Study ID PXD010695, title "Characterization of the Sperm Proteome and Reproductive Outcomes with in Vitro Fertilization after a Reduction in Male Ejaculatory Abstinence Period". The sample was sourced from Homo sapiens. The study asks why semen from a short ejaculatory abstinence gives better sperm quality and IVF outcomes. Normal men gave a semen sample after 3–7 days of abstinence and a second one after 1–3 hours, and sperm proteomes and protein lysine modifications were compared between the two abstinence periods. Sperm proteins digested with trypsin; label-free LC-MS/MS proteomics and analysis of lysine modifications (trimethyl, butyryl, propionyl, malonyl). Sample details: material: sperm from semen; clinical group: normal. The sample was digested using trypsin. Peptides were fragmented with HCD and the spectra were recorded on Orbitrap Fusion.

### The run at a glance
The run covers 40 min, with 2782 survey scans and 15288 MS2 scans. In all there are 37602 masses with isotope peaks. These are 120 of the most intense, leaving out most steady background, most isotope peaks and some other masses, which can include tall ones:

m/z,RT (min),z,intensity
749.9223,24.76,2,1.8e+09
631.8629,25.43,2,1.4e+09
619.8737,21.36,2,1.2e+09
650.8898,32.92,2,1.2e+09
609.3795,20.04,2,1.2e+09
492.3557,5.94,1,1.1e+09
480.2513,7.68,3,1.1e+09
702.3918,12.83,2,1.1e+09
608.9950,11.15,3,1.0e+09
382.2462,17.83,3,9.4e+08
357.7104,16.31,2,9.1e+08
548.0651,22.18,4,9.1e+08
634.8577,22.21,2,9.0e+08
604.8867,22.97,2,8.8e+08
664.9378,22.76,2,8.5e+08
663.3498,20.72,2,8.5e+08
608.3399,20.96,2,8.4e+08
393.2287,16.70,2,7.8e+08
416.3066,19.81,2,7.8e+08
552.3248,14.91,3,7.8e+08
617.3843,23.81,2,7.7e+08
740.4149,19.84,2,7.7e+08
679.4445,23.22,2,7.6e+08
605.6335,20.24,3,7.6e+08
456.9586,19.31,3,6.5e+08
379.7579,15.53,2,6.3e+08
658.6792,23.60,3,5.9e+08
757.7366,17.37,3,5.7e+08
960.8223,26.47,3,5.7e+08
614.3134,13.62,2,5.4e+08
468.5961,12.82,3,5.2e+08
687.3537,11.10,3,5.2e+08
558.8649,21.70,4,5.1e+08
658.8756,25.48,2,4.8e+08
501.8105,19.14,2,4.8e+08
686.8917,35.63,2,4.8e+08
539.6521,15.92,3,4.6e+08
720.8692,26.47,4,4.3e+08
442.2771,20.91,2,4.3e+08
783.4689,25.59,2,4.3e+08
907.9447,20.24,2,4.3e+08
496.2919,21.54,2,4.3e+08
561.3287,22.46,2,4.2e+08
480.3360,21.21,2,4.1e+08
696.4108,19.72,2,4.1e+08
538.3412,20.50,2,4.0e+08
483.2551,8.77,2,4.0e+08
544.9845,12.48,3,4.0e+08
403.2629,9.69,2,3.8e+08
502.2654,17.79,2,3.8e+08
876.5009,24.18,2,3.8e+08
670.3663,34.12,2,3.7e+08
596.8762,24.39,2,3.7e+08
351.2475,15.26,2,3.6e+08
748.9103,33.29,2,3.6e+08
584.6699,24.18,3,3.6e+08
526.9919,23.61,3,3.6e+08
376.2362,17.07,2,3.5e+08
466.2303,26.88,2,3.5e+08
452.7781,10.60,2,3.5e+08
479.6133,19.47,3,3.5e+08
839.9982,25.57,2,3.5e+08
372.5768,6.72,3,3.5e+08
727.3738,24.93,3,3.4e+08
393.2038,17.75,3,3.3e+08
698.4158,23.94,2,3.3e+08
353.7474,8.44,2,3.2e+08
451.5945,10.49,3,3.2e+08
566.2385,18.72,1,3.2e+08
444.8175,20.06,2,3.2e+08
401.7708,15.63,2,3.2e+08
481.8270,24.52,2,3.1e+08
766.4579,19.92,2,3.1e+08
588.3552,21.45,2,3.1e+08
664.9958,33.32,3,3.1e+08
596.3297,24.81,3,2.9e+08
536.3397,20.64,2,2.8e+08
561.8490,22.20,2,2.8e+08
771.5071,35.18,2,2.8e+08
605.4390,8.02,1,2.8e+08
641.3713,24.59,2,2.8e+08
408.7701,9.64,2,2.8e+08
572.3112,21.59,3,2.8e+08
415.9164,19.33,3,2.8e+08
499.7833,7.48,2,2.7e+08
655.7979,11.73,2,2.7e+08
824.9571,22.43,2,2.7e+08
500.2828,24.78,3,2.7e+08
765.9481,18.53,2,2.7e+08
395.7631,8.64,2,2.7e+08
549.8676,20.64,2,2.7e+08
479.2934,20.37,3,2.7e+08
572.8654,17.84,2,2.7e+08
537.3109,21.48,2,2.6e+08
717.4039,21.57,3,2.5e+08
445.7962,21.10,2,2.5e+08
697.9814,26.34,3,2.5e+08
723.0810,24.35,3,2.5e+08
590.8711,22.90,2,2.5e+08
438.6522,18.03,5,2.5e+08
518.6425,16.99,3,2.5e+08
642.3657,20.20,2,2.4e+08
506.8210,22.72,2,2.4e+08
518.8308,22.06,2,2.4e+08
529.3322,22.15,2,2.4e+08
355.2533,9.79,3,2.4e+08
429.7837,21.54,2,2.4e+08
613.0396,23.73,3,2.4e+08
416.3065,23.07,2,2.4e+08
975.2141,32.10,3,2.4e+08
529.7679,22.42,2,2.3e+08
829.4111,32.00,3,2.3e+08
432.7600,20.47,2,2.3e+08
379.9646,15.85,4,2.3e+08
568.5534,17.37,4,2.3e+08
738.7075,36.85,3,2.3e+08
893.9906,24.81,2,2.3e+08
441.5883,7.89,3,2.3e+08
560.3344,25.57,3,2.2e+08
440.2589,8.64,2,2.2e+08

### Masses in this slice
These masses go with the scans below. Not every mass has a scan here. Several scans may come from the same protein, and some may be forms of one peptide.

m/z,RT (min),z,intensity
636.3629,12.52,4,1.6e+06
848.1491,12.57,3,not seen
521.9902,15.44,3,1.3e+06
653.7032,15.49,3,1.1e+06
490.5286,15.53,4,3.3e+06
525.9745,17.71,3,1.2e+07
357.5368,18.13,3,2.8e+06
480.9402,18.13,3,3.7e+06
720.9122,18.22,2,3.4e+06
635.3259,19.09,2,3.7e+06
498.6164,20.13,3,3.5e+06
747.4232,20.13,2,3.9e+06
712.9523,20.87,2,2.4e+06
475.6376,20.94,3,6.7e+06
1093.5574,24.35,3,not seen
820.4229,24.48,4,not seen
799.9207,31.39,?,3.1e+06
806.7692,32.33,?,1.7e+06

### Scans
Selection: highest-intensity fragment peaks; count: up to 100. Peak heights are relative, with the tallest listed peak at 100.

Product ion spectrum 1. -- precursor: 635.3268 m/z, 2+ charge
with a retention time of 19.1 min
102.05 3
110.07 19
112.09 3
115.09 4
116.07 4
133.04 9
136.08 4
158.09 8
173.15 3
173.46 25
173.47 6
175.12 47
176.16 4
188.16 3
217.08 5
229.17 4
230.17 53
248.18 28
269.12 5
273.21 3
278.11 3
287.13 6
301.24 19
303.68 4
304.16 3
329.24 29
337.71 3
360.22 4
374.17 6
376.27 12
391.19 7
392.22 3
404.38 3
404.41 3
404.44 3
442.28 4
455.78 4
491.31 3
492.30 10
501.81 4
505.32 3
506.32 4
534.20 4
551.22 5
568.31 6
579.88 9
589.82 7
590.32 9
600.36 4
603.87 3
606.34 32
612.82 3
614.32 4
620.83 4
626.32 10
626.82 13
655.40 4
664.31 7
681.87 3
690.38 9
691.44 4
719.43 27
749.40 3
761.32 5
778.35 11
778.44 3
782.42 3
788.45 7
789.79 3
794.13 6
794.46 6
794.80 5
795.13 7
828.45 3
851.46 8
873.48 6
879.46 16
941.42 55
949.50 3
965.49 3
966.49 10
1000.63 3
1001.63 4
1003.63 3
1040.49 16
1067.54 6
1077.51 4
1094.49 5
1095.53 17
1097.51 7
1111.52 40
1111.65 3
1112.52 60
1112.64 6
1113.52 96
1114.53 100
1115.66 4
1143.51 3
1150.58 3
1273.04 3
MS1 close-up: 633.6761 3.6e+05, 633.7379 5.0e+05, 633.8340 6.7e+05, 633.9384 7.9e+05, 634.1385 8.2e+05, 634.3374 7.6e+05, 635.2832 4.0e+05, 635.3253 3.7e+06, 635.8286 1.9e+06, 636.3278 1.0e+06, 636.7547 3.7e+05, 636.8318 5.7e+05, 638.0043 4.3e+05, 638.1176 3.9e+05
Ions assigned: y7 = 941.42, tag ion = 230.17, y1 = 175.12, b3 = 606.34, b1 = 329.24, b4 = 719.43, a1 = 301.24, b7 = 1095.53, b5 = 879.46, precursor-NH3²⁺ = 626.82, y6 = 778.35, b2 = 492.30, b6 = 966.49, precursor-H2O²⁺ = 626.32, imm(C(cam)) = 133.04, a5 = 851.46, y1-NH3 = 158.09, y3 = 391.19, y5 = 664.31, y3-NH3 = 374.17, a7 = 1067.54, y2-NH3 = 287.13, y4 = 551.22, y6-NH3 = 761.32, a4 = 691.44, imm(Y) = 136.08, y4-NH3 = 534.20, b7-H2O = 1077.51, imm(R-NH3) = 112.09, y2 = 304.16, imm(E) = 102.05
Proposed peptide: (tmt)-VYNLC(cam)SER
How sure: 0.99
Source protein: Putative tyrosine-protein phosphatase TPTE (TPTE, P56180) (or a close relative)

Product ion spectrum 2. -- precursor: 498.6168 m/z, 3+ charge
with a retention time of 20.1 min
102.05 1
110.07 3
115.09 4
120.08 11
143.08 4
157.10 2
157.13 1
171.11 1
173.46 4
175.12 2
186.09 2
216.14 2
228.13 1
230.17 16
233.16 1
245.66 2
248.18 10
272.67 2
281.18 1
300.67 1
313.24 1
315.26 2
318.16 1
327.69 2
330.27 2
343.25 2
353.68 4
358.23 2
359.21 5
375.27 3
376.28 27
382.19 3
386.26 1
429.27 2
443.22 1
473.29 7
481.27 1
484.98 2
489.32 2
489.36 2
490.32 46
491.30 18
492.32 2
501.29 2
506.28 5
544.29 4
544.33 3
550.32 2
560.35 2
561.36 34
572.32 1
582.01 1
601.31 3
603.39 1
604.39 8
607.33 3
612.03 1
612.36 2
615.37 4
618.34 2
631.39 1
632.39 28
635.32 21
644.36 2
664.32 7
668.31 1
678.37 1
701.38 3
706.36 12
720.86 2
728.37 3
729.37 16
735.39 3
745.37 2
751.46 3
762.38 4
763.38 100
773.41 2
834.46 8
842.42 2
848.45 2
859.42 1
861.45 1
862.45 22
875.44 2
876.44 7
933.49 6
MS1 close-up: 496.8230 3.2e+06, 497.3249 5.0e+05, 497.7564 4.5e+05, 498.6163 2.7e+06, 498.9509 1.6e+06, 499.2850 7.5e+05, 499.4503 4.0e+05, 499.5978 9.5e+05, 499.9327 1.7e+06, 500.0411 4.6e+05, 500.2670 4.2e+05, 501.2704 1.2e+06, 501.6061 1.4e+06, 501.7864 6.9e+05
Ions assigned: b5 = 763.38, y2 = 490.32, y3 = 561.36, y4 = 632.39, y1 = 376.28, b6 = 862.45, b3 = 635.32, tag ion = 230.17, b4 = 706.36, imm(F) = 120.08, a6 = 834.46, y2-NH3 = 473.29, b7 = 933.49, b2 = 506.28, b1 = 359.21, y4-NH3 = 615.37, internal-AA-CO = 115.09, internal-AA = 143.08, y3-NH3 = 544.33, a5 = 735.39, a3 = 607.33, b5-H2O = 745.37, y2²⁺ = 245.66, internal-GV = 157.10, internal-AN = 186.09, y3-NH3²⁺ = 272.67, y3²⁺ = 281.18, imm(E) = 102.05, a4 = 678.37, internal-AGV = 228.13, internal-VA = 171.11
Proposed peptide: (tmt)-EFEAGVAANK(tmt)
How sure: 0.99
Source protein: Cilia- and flagella-associated protein 53 (CFAP53, Q96M91)

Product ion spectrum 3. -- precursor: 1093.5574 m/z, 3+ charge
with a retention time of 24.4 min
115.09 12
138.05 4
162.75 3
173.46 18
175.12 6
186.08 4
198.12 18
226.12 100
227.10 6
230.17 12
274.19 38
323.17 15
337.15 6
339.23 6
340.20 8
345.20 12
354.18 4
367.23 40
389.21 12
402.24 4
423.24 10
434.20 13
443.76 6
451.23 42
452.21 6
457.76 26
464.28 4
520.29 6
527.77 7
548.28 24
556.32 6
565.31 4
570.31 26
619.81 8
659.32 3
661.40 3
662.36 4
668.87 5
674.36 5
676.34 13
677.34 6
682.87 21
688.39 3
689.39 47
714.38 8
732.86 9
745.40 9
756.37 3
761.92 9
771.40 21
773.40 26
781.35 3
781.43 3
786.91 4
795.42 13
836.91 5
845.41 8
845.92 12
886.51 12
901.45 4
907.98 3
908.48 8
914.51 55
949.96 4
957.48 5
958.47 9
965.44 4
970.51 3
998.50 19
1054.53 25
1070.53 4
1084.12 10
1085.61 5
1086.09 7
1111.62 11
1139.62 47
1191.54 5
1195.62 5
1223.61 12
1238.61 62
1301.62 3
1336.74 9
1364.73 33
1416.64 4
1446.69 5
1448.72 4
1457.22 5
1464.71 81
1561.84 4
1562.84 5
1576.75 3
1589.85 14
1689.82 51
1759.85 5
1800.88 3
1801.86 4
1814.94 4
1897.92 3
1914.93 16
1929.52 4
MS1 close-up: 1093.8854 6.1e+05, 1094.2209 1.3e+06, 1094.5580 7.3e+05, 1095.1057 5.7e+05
Ions assigned: internal-PQ = 226.12, y13 = 1464.71, y11 = 1238.61, b6 = 914.51, y15 = 1689.82, b4 = 689.39, b8 = 1139.62, internal-PQPQ = 451.23, b1 = 367.23, y2 = 274.19, b10 = 1364.73, b8²⁺ = 570.31, b6²⁺ = 457.76, y9 = 1054.53, internal-PPQPQ = 548.28, y7 = 771.40, b10²⁺ = 682.87, internal-PQ-CO = 198.12, y17 = 1914.93, internal-PPQ = 323.17, b12 = 1589.85, b12²⁺ = 795.42, internal-PQPQPQ = 676.34, a6 = 886.51, b4²⁺ = 345.20, tag ion = 230.17, y15²⁺ isotope = 845.92, y3 = 389.21, a8 = 1111.62, a10 = 1336.74, y13²⁺ = 732.86, y6 = 714.38, y15²⁺ = 845.41, y11²⁺ = 619.81, y9²⁺ = 527.77, y1 = 175.12, internal-PE = 227.10, a1 = 339.23, internal-PQPE = 452.21, y15-NH3²⁺ = 836.91, a12 isotope = 1562.84, y8 = 957.48, b10-NH3²⁺ = 674.36, y13-H2O = 1446.69, a12 = 1561.84, y19²⁺ = 1070.53, b12-NH3²⁺ = 786.91, b14 = 1814.94, internal-QPQ = 354.18, b2 = 464.28, b14²⁺ = 907.98, a4 = 661.40, y17-NH3 = 1897.92
Proposed peptide: (tmt)-HPPQPQPQPQPQPQPEPSPWGPLDDVR
How sure: 0.99
Source protein: Protein MMP24OS (MMP24OS, A0A0U1RRL7)

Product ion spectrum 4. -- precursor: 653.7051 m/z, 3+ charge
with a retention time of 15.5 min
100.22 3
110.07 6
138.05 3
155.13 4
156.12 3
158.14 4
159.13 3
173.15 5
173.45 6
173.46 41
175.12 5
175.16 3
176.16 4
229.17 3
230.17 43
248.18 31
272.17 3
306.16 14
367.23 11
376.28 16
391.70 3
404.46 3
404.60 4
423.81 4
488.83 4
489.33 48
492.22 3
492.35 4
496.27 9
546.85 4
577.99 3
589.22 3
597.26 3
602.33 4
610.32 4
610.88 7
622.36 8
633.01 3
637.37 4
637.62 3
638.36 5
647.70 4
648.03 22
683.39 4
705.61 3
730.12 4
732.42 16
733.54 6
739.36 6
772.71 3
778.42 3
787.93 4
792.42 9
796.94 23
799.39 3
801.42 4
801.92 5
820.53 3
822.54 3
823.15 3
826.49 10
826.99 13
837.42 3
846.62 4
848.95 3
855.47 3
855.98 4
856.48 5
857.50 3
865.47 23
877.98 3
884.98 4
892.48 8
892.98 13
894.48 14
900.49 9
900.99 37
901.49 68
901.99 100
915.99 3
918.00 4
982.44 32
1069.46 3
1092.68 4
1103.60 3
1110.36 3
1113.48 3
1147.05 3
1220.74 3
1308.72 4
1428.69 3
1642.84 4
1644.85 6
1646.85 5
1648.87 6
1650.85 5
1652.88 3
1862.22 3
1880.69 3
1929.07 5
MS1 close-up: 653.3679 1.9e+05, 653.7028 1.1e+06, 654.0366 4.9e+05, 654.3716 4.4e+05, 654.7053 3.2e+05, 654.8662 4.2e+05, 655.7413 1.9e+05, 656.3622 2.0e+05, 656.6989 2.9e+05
Ions assigned: y4²⁺ = 489.33, tag ion = 230.17, b6 = 982.44, y9²⁺ = 796.94, precursor-NH3³⁺ = 648.03, y1 = 376.28, y8²⁺ = 732.42, b1 = 367.23, b9²⁺ = 792.42, b2 = 496.27, y6²⁺ = 610.88, y2 = 733.54, imm(H) = 110.07, b4 = 739.36, y5 = 1092.68, y3²⁺ = 423.81, y9-H2O²⁺ = 787.93, y5²⁺ = 546.85, precursor-H2O³⁺ = 647.70, b3 = 610.32, y3 = 846.62, b7 = 1113.48, y6 = 1220.74
Proposed peptide: (tmt)-HENEQDMLK(tmt)K(tmt)
How sure: 0.99
Source protein: Cilia- and flagella-associated protein 53 (CFAP53, Q96M91)

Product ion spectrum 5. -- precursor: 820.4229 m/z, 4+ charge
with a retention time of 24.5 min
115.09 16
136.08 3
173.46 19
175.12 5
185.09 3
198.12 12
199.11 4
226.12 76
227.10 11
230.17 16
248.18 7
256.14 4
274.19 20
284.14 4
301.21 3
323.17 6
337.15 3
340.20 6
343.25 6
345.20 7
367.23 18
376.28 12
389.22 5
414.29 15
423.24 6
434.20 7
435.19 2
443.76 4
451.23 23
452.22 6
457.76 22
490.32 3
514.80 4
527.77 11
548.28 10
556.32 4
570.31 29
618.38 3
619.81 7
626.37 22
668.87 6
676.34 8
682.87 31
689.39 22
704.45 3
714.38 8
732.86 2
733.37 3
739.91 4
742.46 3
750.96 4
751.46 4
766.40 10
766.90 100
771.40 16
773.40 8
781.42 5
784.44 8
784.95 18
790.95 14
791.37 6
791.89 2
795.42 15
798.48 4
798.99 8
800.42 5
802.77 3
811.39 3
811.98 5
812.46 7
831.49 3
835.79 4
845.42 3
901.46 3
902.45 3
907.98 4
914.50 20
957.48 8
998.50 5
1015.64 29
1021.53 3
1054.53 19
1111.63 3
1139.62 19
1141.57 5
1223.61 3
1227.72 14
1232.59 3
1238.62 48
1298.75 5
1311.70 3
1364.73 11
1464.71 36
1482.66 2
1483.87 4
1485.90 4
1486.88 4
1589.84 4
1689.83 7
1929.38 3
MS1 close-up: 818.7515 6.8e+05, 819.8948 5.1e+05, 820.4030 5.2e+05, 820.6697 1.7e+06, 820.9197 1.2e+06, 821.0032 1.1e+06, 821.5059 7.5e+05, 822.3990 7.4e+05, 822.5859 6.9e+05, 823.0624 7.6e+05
The same neutral mass as scan 3, at another charge and at about the same time. Recurring here: scan 3's y9, y9²⁺, y11, y11²⁺, y13, y13²⁺, y15 and y15²⁺.
Ions assigned: y11 = 1238.62, y13 = 1464.71, b10²⁺ = 682.87, b8²⁺ = 570.31, internal-PQPQ = 451.23, b4 = 689.39, b6²⁺ = 457.76, b6 = 914.50, y2 = 274.19, b8 = 1139.62, y9 = 1054.53, b1 = 367.23, tag ion = 230.17, y7 = 771.40, b12²⁺ = 795.42, y9²⁺ = 527.77, b10 = 1364.73, internal-PPQPQ = 548.28, y8 = 957.48, internal-PQPQPQ = 676.34, y6 = 714.38, y15 = 1689.83, y11²⁺ = 619.81, b4²⁺ = 345.20, internal-PQPE = 452.22, internal-PPQ = 323.17, y10 = 1141.57, y3 = 389.22, y1 = 175.12, b14²⁺ = 907.98, b12 = 1589.84, y13²⁺ isotope = 733.37, y15²⁺ = 845.42, y13²⁺ = 732.86
Proposed peptide: (tmt)-HPPQPQPQPQPQPQPEPSPWGPLDDVR
How sure: 0.99
Source protein: Protein MMP24OS (MMP24OS, A0A0U1RRL7)

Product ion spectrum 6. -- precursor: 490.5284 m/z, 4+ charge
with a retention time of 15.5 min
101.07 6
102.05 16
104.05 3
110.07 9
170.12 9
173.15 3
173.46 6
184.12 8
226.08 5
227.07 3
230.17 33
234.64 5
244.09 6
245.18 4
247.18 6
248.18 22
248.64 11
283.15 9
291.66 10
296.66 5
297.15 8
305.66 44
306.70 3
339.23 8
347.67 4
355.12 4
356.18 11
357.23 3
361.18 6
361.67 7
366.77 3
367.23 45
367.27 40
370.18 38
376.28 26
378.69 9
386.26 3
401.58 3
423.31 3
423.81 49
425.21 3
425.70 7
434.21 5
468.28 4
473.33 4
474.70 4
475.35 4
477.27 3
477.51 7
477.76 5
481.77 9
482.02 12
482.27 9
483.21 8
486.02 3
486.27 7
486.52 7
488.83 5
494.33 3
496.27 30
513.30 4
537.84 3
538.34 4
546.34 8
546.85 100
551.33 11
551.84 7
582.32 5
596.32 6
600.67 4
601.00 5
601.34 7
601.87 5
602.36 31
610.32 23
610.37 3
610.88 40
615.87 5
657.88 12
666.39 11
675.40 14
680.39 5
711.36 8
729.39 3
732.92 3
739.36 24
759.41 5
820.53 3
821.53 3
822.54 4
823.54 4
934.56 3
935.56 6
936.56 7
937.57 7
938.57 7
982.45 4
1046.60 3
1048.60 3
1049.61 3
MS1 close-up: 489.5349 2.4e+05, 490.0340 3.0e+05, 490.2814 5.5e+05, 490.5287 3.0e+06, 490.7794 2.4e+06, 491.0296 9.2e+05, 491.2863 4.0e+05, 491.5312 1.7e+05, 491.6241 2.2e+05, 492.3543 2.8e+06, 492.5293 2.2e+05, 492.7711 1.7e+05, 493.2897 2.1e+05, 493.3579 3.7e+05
Same neutral mass as scan 4, in a different charge state and at about the same time. The peaks in common include that scan's b2, b3, b4, b6, y1, y3²⁺, y5²⁺ and y6²⁺.
Ions assigned: y5²⁺ = 546.85, y3²⁺ = 423.81, b1 = 367.23, b3²⁺ = 305.66, y6²⁺ = 610.88, y2²⁺ = 367.27, b4²⁺ = 370.18, tag ion = 230.17, y6-NH3²⁺ = 602.36, b2 = 496.27, y1 = 376.28, b4 = 739.36, b3 = 610.32, imm(E) = 102.05, y7²⁺ = 675.40, b2²⁺ = 248.64, y7-H2O²⁺ = 666.39, imm(H) = 110.07, b3-NH3²⁺ = 297.15, a4 = 711.36, a1 = 339.23, b6-NH3²⁺ = 483.21, b1²⁺ = 184.12, b4-NH3²⁺ = 361.67, b5-NH3²⁺ = 425.70, precursor-NH3⁴⁺ = 486.27, precursor-NH3⁴⁺ isotope = 486.52, b4-H2O²⁺ = 361.18, imm(Q) = 101.07, internal-EN = 244.09, y6-H2O²⁺ = 601.87, internal-EN-H2O = 226.08, b5²⁺ = 434.21, b3-H2O²⁺ = 296.66, a3 = 582.32, a2 = 468.28, y5-H2O²⁺ isotope = 538.34, b6 = 982.45, y2³⁺ = 245.18, precursor-H2O⁴⁺ = 486.02, y5-H2O²⁺ = 537.84, imm(M) = 104.05, b5-H2O²⁺ = 425.21
Proposed peptide: (tmt)-HENEQDMLK(tmt)K(tmt)
How sure: 0.99
Source protein: Cilia- and flagella-associated protein 53 (CFAP53, Q96M91)

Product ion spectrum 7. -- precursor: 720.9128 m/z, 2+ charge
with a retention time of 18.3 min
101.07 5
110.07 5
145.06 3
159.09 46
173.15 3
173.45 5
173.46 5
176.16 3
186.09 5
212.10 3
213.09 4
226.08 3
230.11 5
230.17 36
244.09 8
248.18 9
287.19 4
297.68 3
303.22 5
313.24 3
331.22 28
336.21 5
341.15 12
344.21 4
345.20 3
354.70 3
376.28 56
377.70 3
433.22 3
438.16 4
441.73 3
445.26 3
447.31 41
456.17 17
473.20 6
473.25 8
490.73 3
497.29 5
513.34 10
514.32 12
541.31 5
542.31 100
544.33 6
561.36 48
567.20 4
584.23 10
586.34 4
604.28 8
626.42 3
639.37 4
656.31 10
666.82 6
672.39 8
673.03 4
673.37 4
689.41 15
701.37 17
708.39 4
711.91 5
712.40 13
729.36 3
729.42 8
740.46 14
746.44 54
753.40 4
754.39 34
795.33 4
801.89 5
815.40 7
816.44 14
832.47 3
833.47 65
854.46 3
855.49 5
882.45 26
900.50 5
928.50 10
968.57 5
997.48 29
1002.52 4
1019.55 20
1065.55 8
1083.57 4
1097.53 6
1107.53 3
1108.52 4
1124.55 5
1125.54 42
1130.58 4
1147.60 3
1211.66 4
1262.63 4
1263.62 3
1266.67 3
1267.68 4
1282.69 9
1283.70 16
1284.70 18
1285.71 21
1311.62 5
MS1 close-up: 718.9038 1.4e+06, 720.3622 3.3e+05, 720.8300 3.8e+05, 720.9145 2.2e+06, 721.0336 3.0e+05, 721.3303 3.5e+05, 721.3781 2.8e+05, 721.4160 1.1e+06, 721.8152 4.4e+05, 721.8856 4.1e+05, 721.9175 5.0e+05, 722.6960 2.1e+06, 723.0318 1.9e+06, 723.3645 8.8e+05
Ions assigned: y1 = 376.28, tag ion = 230.17, b4 = 701.37, y4 = 740.46, precursor-NH3²⁺ = 712.40, b6 = 928.50, y2 = 513.34, b2 = 473.25, b7 = 1065.55, b5 = 815.40, y5 = 855.49, imm(H) = 110.07, a6 = 900.50, y6 = 968.57, precursor-H2O²⁺ = 711.91, b3 = 586.34, b1 = 344.21, y3 = 626.42, a2 = 445.26
Proposed peptide: (tmt)-NELDNLHK(tmt)
How sure: 0.99
Source protein: Putative tyrosine-protein phosphatase TPTE (TPTE, P56180)

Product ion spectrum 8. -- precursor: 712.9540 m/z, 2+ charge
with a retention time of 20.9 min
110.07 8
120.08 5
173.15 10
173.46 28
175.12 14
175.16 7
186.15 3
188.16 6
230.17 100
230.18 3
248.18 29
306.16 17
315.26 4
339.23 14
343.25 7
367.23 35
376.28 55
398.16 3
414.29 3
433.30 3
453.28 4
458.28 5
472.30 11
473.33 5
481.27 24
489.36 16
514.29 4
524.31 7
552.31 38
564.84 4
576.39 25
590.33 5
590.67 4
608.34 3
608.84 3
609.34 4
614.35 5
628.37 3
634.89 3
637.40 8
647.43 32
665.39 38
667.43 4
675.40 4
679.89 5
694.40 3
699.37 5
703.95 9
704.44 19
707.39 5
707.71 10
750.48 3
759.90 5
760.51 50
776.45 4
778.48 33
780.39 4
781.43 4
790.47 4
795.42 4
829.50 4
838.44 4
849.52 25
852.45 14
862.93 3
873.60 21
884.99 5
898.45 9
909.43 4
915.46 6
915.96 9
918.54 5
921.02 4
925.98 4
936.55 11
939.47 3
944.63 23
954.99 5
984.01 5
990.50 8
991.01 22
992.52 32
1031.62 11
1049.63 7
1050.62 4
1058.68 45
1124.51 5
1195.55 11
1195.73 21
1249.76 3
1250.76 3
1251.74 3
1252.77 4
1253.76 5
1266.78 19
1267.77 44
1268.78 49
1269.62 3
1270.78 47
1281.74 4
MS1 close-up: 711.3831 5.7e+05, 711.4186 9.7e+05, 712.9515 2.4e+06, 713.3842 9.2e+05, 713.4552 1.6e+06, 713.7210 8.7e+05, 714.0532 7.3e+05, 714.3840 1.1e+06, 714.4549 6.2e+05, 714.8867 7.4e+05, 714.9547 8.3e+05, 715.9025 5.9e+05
Ions assigned: tag ion = 230.17, y1 = 376.28, y5 = 760.51, y8 = 1058.68, b3 = 552.31, b4 = 665.39, b1 = 367.23, b5 = 778.48, y4 = 647.43, y3 = 576.39, b6 = 849.52, b2 = 481.27, y7 = 944.63, y6 = 873.60, precursor-NH3²⁺ = 704.44, y2 = 489.36, a1 = 339.23, b8-H2O = 1031.62, b7 = 936.55, precursor-H2O²⁺ = 703.95, a4 = 637.40, imm(H) = 110.07, a3 = 524.31, b8 = 1049.63, b7-H2O = 918.54, a2 = 453.28, a5 = 750.48
Proposed peptide: (tmt)-HNAILASIK(tmt)
How sure: 0.99
Source protein: Cilia- and flagella-associated protein 53 (CFAP53, Q96M91)

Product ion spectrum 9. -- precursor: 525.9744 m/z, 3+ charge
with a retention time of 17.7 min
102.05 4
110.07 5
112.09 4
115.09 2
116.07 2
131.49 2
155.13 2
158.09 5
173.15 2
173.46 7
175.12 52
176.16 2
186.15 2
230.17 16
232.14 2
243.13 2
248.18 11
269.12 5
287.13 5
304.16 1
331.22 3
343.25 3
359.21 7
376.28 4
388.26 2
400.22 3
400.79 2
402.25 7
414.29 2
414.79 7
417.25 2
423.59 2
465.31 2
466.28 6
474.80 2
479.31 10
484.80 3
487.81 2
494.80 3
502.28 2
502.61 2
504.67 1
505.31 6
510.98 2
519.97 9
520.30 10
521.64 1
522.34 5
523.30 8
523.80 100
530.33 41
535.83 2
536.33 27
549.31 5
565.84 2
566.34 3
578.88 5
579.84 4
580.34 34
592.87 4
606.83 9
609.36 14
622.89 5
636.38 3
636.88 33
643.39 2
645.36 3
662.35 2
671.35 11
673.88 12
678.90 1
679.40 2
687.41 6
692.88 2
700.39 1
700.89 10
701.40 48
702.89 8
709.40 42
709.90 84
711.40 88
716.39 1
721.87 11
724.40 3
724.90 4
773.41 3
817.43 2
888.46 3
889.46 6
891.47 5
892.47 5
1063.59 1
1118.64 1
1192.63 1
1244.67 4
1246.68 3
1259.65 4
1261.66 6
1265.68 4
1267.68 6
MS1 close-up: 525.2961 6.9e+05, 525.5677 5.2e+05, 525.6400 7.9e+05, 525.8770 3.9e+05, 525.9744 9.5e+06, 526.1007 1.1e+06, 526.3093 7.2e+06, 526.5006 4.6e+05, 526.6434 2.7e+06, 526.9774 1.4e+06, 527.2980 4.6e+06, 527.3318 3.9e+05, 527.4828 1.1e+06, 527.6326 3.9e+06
Ions assigned: b5²⁺ = 523.80, y1 = 175.12, b8²⁺ = 701.40, y4 = 530.33, b6²⁺ = 580.34, b7²⁺ = 636.88, tag ion = 230.17, y8²⁺ = 609.36, precursor-NH3³⁺ = 520.30, precursor-H2O³⁺ = 519.97, b3²⁺ = 402.25, b1 = 359.21, b4²⁺ = 466.28, y2-NH3 = 287.13, y1-NH3 = 158.09, imm(E) = 102.05, imm(R-NH3) = 112.09, y6 = 773.41, y5 = 645.36, y3-NH3 = 400.22, a1 = 331.22, y7²⁺ = 565.84, y3 = 417.25, internal-LE = 243.13, b8-NH3²⁺ = 692.88, y2 = 304.16
Proposed peptide: (tmt)-ESK(tmt)QDLLER
How sure: 0.99
Source protein: Haloacid dehalogenase-like hydrolase domain-containing protein 2 (HDHD2, Q9H0R4)

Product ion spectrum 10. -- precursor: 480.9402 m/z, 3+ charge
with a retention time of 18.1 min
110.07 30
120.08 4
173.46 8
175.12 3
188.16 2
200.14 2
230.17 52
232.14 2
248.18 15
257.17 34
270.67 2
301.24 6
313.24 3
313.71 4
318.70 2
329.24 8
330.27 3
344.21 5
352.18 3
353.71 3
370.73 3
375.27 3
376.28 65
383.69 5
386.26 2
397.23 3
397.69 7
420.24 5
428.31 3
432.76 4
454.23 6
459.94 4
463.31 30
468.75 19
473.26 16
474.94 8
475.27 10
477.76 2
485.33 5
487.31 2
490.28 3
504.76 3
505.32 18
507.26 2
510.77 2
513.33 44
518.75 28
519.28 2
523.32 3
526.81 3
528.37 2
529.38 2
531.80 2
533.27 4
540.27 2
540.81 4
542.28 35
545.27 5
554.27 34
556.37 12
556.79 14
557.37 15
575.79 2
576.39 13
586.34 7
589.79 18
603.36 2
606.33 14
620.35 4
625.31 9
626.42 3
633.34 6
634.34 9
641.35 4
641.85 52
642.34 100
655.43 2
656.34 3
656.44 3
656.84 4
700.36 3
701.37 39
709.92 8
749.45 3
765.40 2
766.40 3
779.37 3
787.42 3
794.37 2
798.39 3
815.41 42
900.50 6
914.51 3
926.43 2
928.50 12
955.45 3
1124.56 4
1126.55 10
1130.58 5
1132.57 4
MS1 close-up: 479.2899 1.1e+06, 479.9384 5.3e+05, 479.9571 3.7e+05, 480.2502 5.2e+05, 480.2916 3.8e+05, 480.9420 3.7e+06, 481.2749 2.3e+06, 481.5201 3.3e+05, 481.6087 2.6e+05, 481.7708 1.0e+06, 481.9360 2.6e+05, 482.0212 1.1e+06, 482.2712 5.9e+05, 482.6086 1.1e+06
Same neutral mass as scan 7, in a different charge state and at about the same time. Shared peaks include scan 7's b2, b3, b4, b5, b6, y1, y2 and y3.
Ions assigned: y1 = 376.28, tag ion = 230.17, y2 = 513.33, b5 = 815.41, b4 = 701.37, y2²⁺ = 257.17, imm(H) = 110.07, b2 = 473.26, b6 = 928.50, precursor-NH3³⁺ = 475.27, precursor-H2O³⁺ = 474.94, b3 = 586.34, a6 = 900.50, b1 = 344.21, b7²⁺ = 533.27, y3²⁺ = 313.71, y3 = 626.42, a5 = 787.42, y4²⁺ = 370.73
Proposed peptide: (tmt)-NELDNLHK(tmt)
How sure: 0.90
Source protein: Putative tyrosine-protein phosphatase TPTE (TPTE, P56180)

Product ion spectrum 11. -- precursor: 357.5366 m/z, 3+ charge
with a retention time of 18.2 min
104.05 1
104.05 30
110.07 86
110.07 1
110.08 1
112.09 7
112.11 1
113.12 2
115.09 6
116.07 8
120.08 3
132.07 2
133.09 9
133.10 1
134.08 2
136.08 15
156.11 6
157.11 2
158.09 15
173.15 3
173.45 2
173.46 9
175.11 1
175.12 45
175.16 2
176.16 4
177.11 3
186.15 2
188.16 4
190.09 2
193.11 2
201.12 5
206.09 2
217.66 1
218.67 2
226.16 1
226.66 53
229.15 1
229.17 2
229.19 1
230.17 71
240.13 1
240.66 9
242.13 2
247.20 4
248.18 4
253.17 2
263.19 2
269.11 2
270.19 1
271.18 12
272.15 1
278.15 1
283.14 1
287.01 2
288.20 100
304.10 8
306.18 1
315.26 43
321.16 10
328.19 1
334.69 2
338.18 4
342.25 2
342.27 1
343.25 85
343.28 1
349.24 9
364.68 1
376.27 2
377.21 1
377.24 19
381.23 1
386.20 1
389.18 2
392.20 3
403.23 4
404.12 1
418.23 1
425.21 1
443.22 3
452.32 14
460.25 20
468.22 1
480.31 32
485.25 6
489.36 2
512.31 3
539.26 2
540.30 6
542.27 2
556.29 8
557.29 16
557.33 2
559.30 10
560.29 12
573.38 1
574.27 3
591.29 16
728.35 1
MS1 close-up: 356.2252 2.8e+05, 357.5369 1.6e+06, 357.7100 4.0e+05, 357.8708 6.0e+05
Ions assigned: y2 = 288.20, imm(H) = 110.07, b1 = 343.25, tag ion = 230.17, y1 = 175.12, a1 = 315.26, b2 = 480.31, imm(M) = 104.05, y4 = 460.25, y5 = 591.29, y1-NH3 = 158.09, a2 = 452.32, y2-NH3 = 271.18, b2²⁺ = 240.66, internal-MGD = 304.10, imm(R-NH3) = 112.09, y3 = 403.23, y4-NH3 = 443.22, b5²⁺ = 392.20, y5-NH3 = 574.27, y1-H2O = 157.11, internal-HM = 269.11, b4²⁺ = 334.69, b3²⁺ = 306.18, y6²⁺ = 364.68, y2-H2O = 270.19, y3-NH3 = 386.20, y6 = 728.35
Proposed peptide: (tmt)-LHMGDLR
How sure: 0.99
Source protein: Uncharacterized protein C11orf42 (C11orf42, Q8N5U0)

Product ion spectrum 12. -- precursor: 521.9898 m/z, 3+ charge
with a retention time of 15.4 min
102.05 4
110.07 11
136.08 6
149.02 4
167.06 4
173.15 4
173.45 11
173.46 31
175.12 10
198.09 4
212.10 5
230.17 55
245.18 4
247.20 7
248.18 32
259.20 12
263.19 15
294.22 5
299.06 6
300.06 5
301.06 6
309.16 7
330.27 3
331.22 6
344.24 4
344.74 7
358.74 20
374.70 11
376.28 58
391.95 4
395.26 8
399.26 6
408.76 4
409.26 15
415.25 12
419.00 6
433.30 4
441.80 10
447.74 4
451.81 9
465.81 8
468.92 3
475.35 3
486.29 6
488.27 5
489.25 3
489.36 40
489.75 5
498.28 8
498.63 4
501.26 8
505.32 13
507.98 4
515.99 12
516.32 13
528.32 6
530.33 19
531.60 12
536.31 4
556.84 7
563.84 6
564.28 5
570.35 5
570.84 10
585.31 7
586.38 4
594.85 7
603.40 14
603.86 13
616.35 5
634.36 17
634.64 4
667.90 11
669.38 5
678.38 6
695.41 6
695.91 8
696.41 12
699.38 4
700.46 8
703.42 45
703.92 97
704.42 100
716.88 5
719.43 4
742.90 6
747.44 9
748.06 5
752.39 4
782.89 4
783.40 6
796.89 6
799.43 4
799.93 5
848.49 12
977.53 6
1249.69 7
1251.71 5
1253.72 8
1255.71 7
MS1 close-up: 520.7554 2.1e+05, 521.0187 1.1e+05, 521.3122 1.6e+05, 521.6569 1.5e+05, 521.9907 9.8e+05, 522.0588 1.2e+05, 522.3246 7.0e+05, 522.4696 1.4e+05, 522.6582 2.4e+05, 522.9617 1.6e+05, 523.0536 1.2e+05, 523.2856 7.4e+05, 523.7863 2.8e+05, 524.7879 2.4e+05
Ions assigned: y1 = 376.28, tag ion = 230.17, b2²⁺ = 358.74, b5²⁺ = 530.33, y3 = 634.36, b3²⁺ = 409.26, precursor-H2O³⁺ isotope = 516.32, y2 = 505.32, y5 = 848.49, precursor-H2O³⁺ = 515.99, y4 = 747.44, b4²⁺ = 465.81, b6²⁺ = 594.85, y6 = 977.53, b1²⁺ = 294.22, y3-H2O = 616.35, imm(E) = 102.05
Proposed peptide: (tmt)-K(tmt)ETIEEK(tmt)
How sure: 0.98
Source protein: Cilia- and flagella-associated protein 53 (CFAP53, Q96M91) (or a close relative)

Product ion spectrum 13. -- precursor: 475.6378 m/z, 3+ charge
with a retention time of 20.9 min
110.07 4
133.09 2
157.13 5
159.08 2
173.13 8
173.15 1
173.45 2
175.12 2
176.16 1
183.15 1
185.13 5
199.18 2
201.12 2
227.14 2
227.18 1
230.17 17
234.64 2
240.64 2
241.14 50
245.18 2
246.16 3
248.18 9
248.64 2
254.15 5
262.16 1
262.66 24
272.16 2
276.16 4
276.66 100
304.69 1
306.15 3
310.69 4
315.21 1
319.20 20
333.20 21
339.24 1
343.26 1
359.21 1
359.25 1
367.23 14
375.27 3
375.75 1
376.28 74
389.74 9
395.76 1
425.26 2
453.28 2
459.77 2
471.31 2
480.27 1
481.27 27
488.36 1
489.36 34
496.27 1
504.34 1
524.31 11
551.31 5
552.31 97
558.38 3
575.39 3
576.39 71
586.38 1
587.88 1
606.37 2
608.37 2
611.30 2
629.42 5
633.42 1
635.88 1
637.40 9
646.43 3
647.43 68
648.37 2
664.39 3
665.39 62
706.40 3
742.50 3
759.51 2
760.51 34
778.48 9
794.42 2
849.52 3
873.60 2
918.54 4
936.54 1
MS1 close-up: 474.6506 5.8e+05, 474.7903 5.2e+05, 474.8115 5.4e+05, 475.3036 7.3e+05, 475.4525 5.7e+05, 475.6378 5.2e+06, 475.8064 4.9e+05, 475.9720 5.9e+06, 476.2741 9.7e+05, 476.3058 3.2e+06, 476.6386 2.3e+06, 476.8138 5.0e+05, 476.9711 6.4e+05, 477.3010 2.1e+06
Same neutral mass as scan 8, at another charge and at about the same time. Recurring here: that scan's b6, b7, y1, y2, y3, y4, y5 and y6.
Ions assigned: b3²⁺ = 276.66, b3 = 552.31, y1 = 376.28, y3 = 576.39, y4 = 647.43, b4 = 665.39, b2²⁺ = 241.14, y5 = 760.51, y2 = 489.36, b2 = 481.27, b4²⁺ = 333.20, tag ion = 230.17, b1 = 367.23, a3 = 524.31, b5 = 778.48, a4 = 637.40, b5²⁺ = 389.74, internal-SI-CO = 173.13, y4-H2O = 629.42, internal-LAS-H2O = 254.15, internal-AI-CO = 157.13, internal-AI = 185.13, imm(H) = 110.07, b7-H2O = 918.54, y5-H2O = 742.50, y3-H2O = 558.38, b6 = 849.52, b4-NH3 = 648.37, y2²⁺ = 245.18, internal-AS = 159.08, internal-LAS = 272.16, internal-IL-CO = 199.18, internal-SI = 201.12, y6 = 873.60, b6²⁺ = 425.26, b7-H2O²⁺ = 459.77, a2 = 453.28, internal-IL = 227.18, b7 = 936.54, a1 = 339.24, y1-NH3 = 359.25, y4-H2O²⁺ = 315.21
Proposed peptide: (tmt)-HNAILASIK(tmt)
How sure: 0.99
Source protein: Cilia- and flagella-associated protein 53 (CFAP53, Q96M91)

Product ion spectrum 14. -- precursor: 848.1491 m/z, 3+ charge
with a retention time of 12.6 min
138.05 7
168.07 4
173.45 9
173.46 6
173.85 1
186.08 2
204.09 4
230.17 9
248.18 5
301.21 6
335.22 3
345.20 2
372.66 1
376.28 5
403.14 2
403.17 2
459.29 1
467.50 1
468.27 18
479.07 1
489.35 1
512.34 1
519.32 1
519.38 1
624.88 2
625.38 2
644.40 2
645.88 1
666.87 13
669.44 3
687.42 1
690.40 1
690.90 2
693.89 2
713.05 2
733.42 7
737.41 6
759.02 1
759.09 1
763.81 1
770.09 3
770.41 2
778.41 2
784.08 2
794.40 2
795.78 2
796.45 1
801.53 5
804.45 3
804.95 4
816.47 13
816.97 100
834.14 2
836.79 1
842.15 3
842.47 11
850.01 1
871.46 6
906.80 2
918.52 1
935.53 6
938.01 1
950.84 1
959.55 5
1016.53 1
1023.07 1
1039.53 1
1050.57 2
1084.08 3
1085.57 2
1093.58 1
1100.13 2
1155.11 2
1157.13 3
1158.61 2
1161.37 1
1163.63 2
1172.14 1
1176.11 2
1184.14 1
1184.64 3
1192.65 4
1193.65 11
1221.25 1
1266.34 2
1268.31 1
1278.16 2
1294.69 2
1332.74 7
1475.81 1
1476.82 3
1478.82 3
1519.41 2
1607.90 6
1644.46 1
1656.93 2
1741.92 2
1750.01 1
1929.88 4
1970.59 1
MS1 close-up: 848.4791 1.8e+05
Ions assigned: y5²⁺ = 468.27, precursor-NH3³⁺ = 842.47, tag ion = 230.17, y14³⁺ = 733.42, y12²⁺ = 871.46, b10 = 1607.90, y5 = 935.53, b3 = 801.53, y1 = 376.28, b10²⁺ isotope = 804.95, precursor-H2O³⁺ = 842.15, y3 = 669.44, b10²⁺ = 804.45, b14²⁺ = 1084.08, y3²⁺ = 335.22, b1 = 345.20, b7²⁺ isotope = 625.38, y6 = 1050.57, y12 = 1741.92, y8 = 1294.69, b7²⁺ = 624.88, b8²⁺ isotope = 690.90, y5-NH3 = 918.52, b8²⁺ = 690.40
Proposed peptide: (tmt)-DVK(tmt)PHNVMIDHEHRK(tmt)
How sure: 0.99
Source protein: Casein kinase II subunit alpha (CSNK2A1, P68400) (or a close relative)

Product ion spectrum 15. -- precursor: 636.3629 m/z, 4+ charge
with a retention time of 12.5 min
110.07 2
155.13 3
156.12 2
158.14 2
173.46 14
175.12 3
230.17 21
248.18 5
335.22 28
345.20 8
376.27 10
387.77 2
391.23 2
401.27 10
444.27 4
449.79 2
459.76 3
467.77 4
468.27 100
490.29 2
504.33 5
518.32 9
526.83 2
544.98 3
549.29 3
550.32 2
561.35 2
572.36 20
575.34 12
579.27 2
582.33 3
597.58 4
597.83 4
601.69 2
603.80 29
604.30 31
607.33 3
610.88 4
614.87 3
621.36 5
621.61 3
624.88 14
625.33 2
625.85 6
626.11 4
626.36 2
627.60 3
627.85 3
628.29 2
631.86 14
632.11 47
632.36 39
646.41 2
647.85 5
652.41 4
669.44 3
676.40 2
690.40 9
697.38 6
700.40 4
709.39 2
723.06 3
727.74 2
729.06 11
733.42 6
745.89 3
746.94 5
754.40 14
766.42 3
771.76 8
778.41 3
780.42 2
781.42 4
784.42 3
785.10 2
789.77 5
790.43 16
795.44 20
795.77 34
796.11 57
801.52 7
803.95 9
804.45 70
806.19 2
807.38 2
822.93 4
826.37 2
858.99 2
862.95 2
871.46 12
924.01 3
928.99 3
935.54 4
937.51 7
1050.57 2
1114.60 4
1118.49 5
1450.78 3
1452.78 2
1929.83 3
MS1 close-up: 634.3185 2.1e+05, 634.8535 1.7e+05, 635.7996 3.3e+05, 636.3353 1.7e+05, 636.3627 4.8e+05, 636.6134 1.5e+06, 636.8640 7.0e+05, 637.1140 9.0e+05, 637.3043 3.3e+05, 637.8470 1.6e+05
The same neutral mass as scan 14, at another charge and at about the same time. Shared peaks include that scan's y1, y3, y3²⁺, y5, y5²⁺, y6, y12²⁺ and y14³⁺.
Ions assigned: y5²⁺ = 468.27, b10²⁺ = 804.45, precursor-NH3⁴⁺ = 632.11, precursor-NH3⁴⁺ isotope = 632.36, y3²⁺ = 335.22, tag ion = 230.17, b10-H2O²⁺ = 795.44, precursor-H2O⁴⁺ = 631.86, y10²⁺ = 754.40, b7²⁺ = 624.88, b6²⁺ = 575.34, y12²⁺ = 871.46, b3²⁺ = 401.27, y1 = 376.27, b5²⁺ = 518.32, b8²⁺ = 690.40, b1 = 345.20, b3 = 801.52, b12²⁺ = 937.51, y14³⁺ = 733.42, y9²⁺ = 697.38, y8²⁺ = 647.85, b9²⁺ = 746.94, y11²⁺ = 822.93, y3-NH3 = 652.41, y5 = 935.54, y13³⁺ = 700.40, b2 = 444.27, b14³⁺ = 723.06, y5-NH3²⁺ = 459.76, y3 = 669.44, y7²⁺ = 582.33, y10-NH3²⁺ = 745.89, b12-NH3²⁺ = 928.99, b4²⁺ = 449.79, b12³⁺ = 625.33, y4-NH3²⁺ = 391.23, imm(H) = 110.07, y6 = 1050.57, internal-PHNVM = 579.27, y12-NH3²⁺ = 862.95, y14⁴⁺ = 550.32
Proposed peptide: (tmt)-DVK(tmt)PHNVMIDHEHRK(tmt)
How sure: 0.99
Source protein: Casein kinase II subunit alpha (CSNK2A1, P68400) (or a close relative)

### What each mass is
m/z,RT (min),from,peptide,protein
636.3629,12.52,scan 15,(tmt)-DVK(tmt)PHNVMIDHEHRK(tmt),CSNK2A1 (or a close relative)
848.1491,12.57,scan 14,(tmt)-DVK(tmt)PHNVMIDHEHRK(tmt),CSNK2A1 (or a close relative)
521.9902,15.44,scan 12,(tmt)-K(tmt)ETIEEK(tmt),CFAP53 (or a close relative)
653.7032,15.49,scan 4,(tmt)-HENEQDMLK(tmt)K(tmt),CFAP53
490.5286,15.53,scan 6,(tmt)-HENEQDMLK(tmt)K(tmt),CFAP53
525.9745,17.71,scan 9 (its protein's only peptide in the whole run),(tmt)-ESK(tmt)QDLLER,HDHD2 (rests on one peptide)
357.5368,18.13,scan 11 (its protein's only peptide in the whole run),(tmt)-LHMGDLR,C11orf42 (rests on one peptide)
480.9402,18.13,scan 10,(tmt)-NELDNLHK(tmt),TPTE
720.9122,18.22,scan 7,(tmt)-NELDNLHK(tmt),TPTE
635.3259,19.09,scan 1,(tmt)-VYNLC(cam)SER,TPTE (or a close relative)
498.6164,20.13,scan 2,(tmt)-EFEAGVAANK(tmt),CFAP53
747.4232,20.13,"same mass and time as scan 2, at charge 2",(tmt)-EFEAGVAANK(tmt),CFAP53
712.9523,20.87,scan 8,(tmt)-HNAILASIK(tmt),CFAP53
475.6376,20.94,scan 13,(tmt)-HNAILASIK(tmt),CFAP53
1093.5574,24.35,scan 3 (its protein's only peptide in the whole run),(tmt)-HPPQPQPQPQPQPQPEPSPWGPLDDVR,MMP24OS (rests on one peptide)
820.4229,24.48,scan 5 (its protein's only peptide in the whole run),(tmt)-HPPQPQPQPQPQPQPEPSPWGPLDDVR,MMP24OS (rests on one peptide)
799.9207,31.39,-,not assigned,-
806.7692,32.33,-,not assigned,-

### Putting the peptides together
- Scans 1, 7 and 10: 2 peptides of Putative tyrosine-protein phosphatase TPTE (TPTE, P56180). These scans cover residues 281-288 and 513-520 of its 551 residues. 1 of the peptides could also come from a close relative.
- Scans 2, 4, 6, 8, 12 and 13: 4 peptides of Cilia- and flagella-associated protein 53 (CFAP53, Q96M91). These scans cover residues 47-55, 120-126, 268-277 and 472-481 of its 514 residues. 1 of the peptides could also come from a close relative.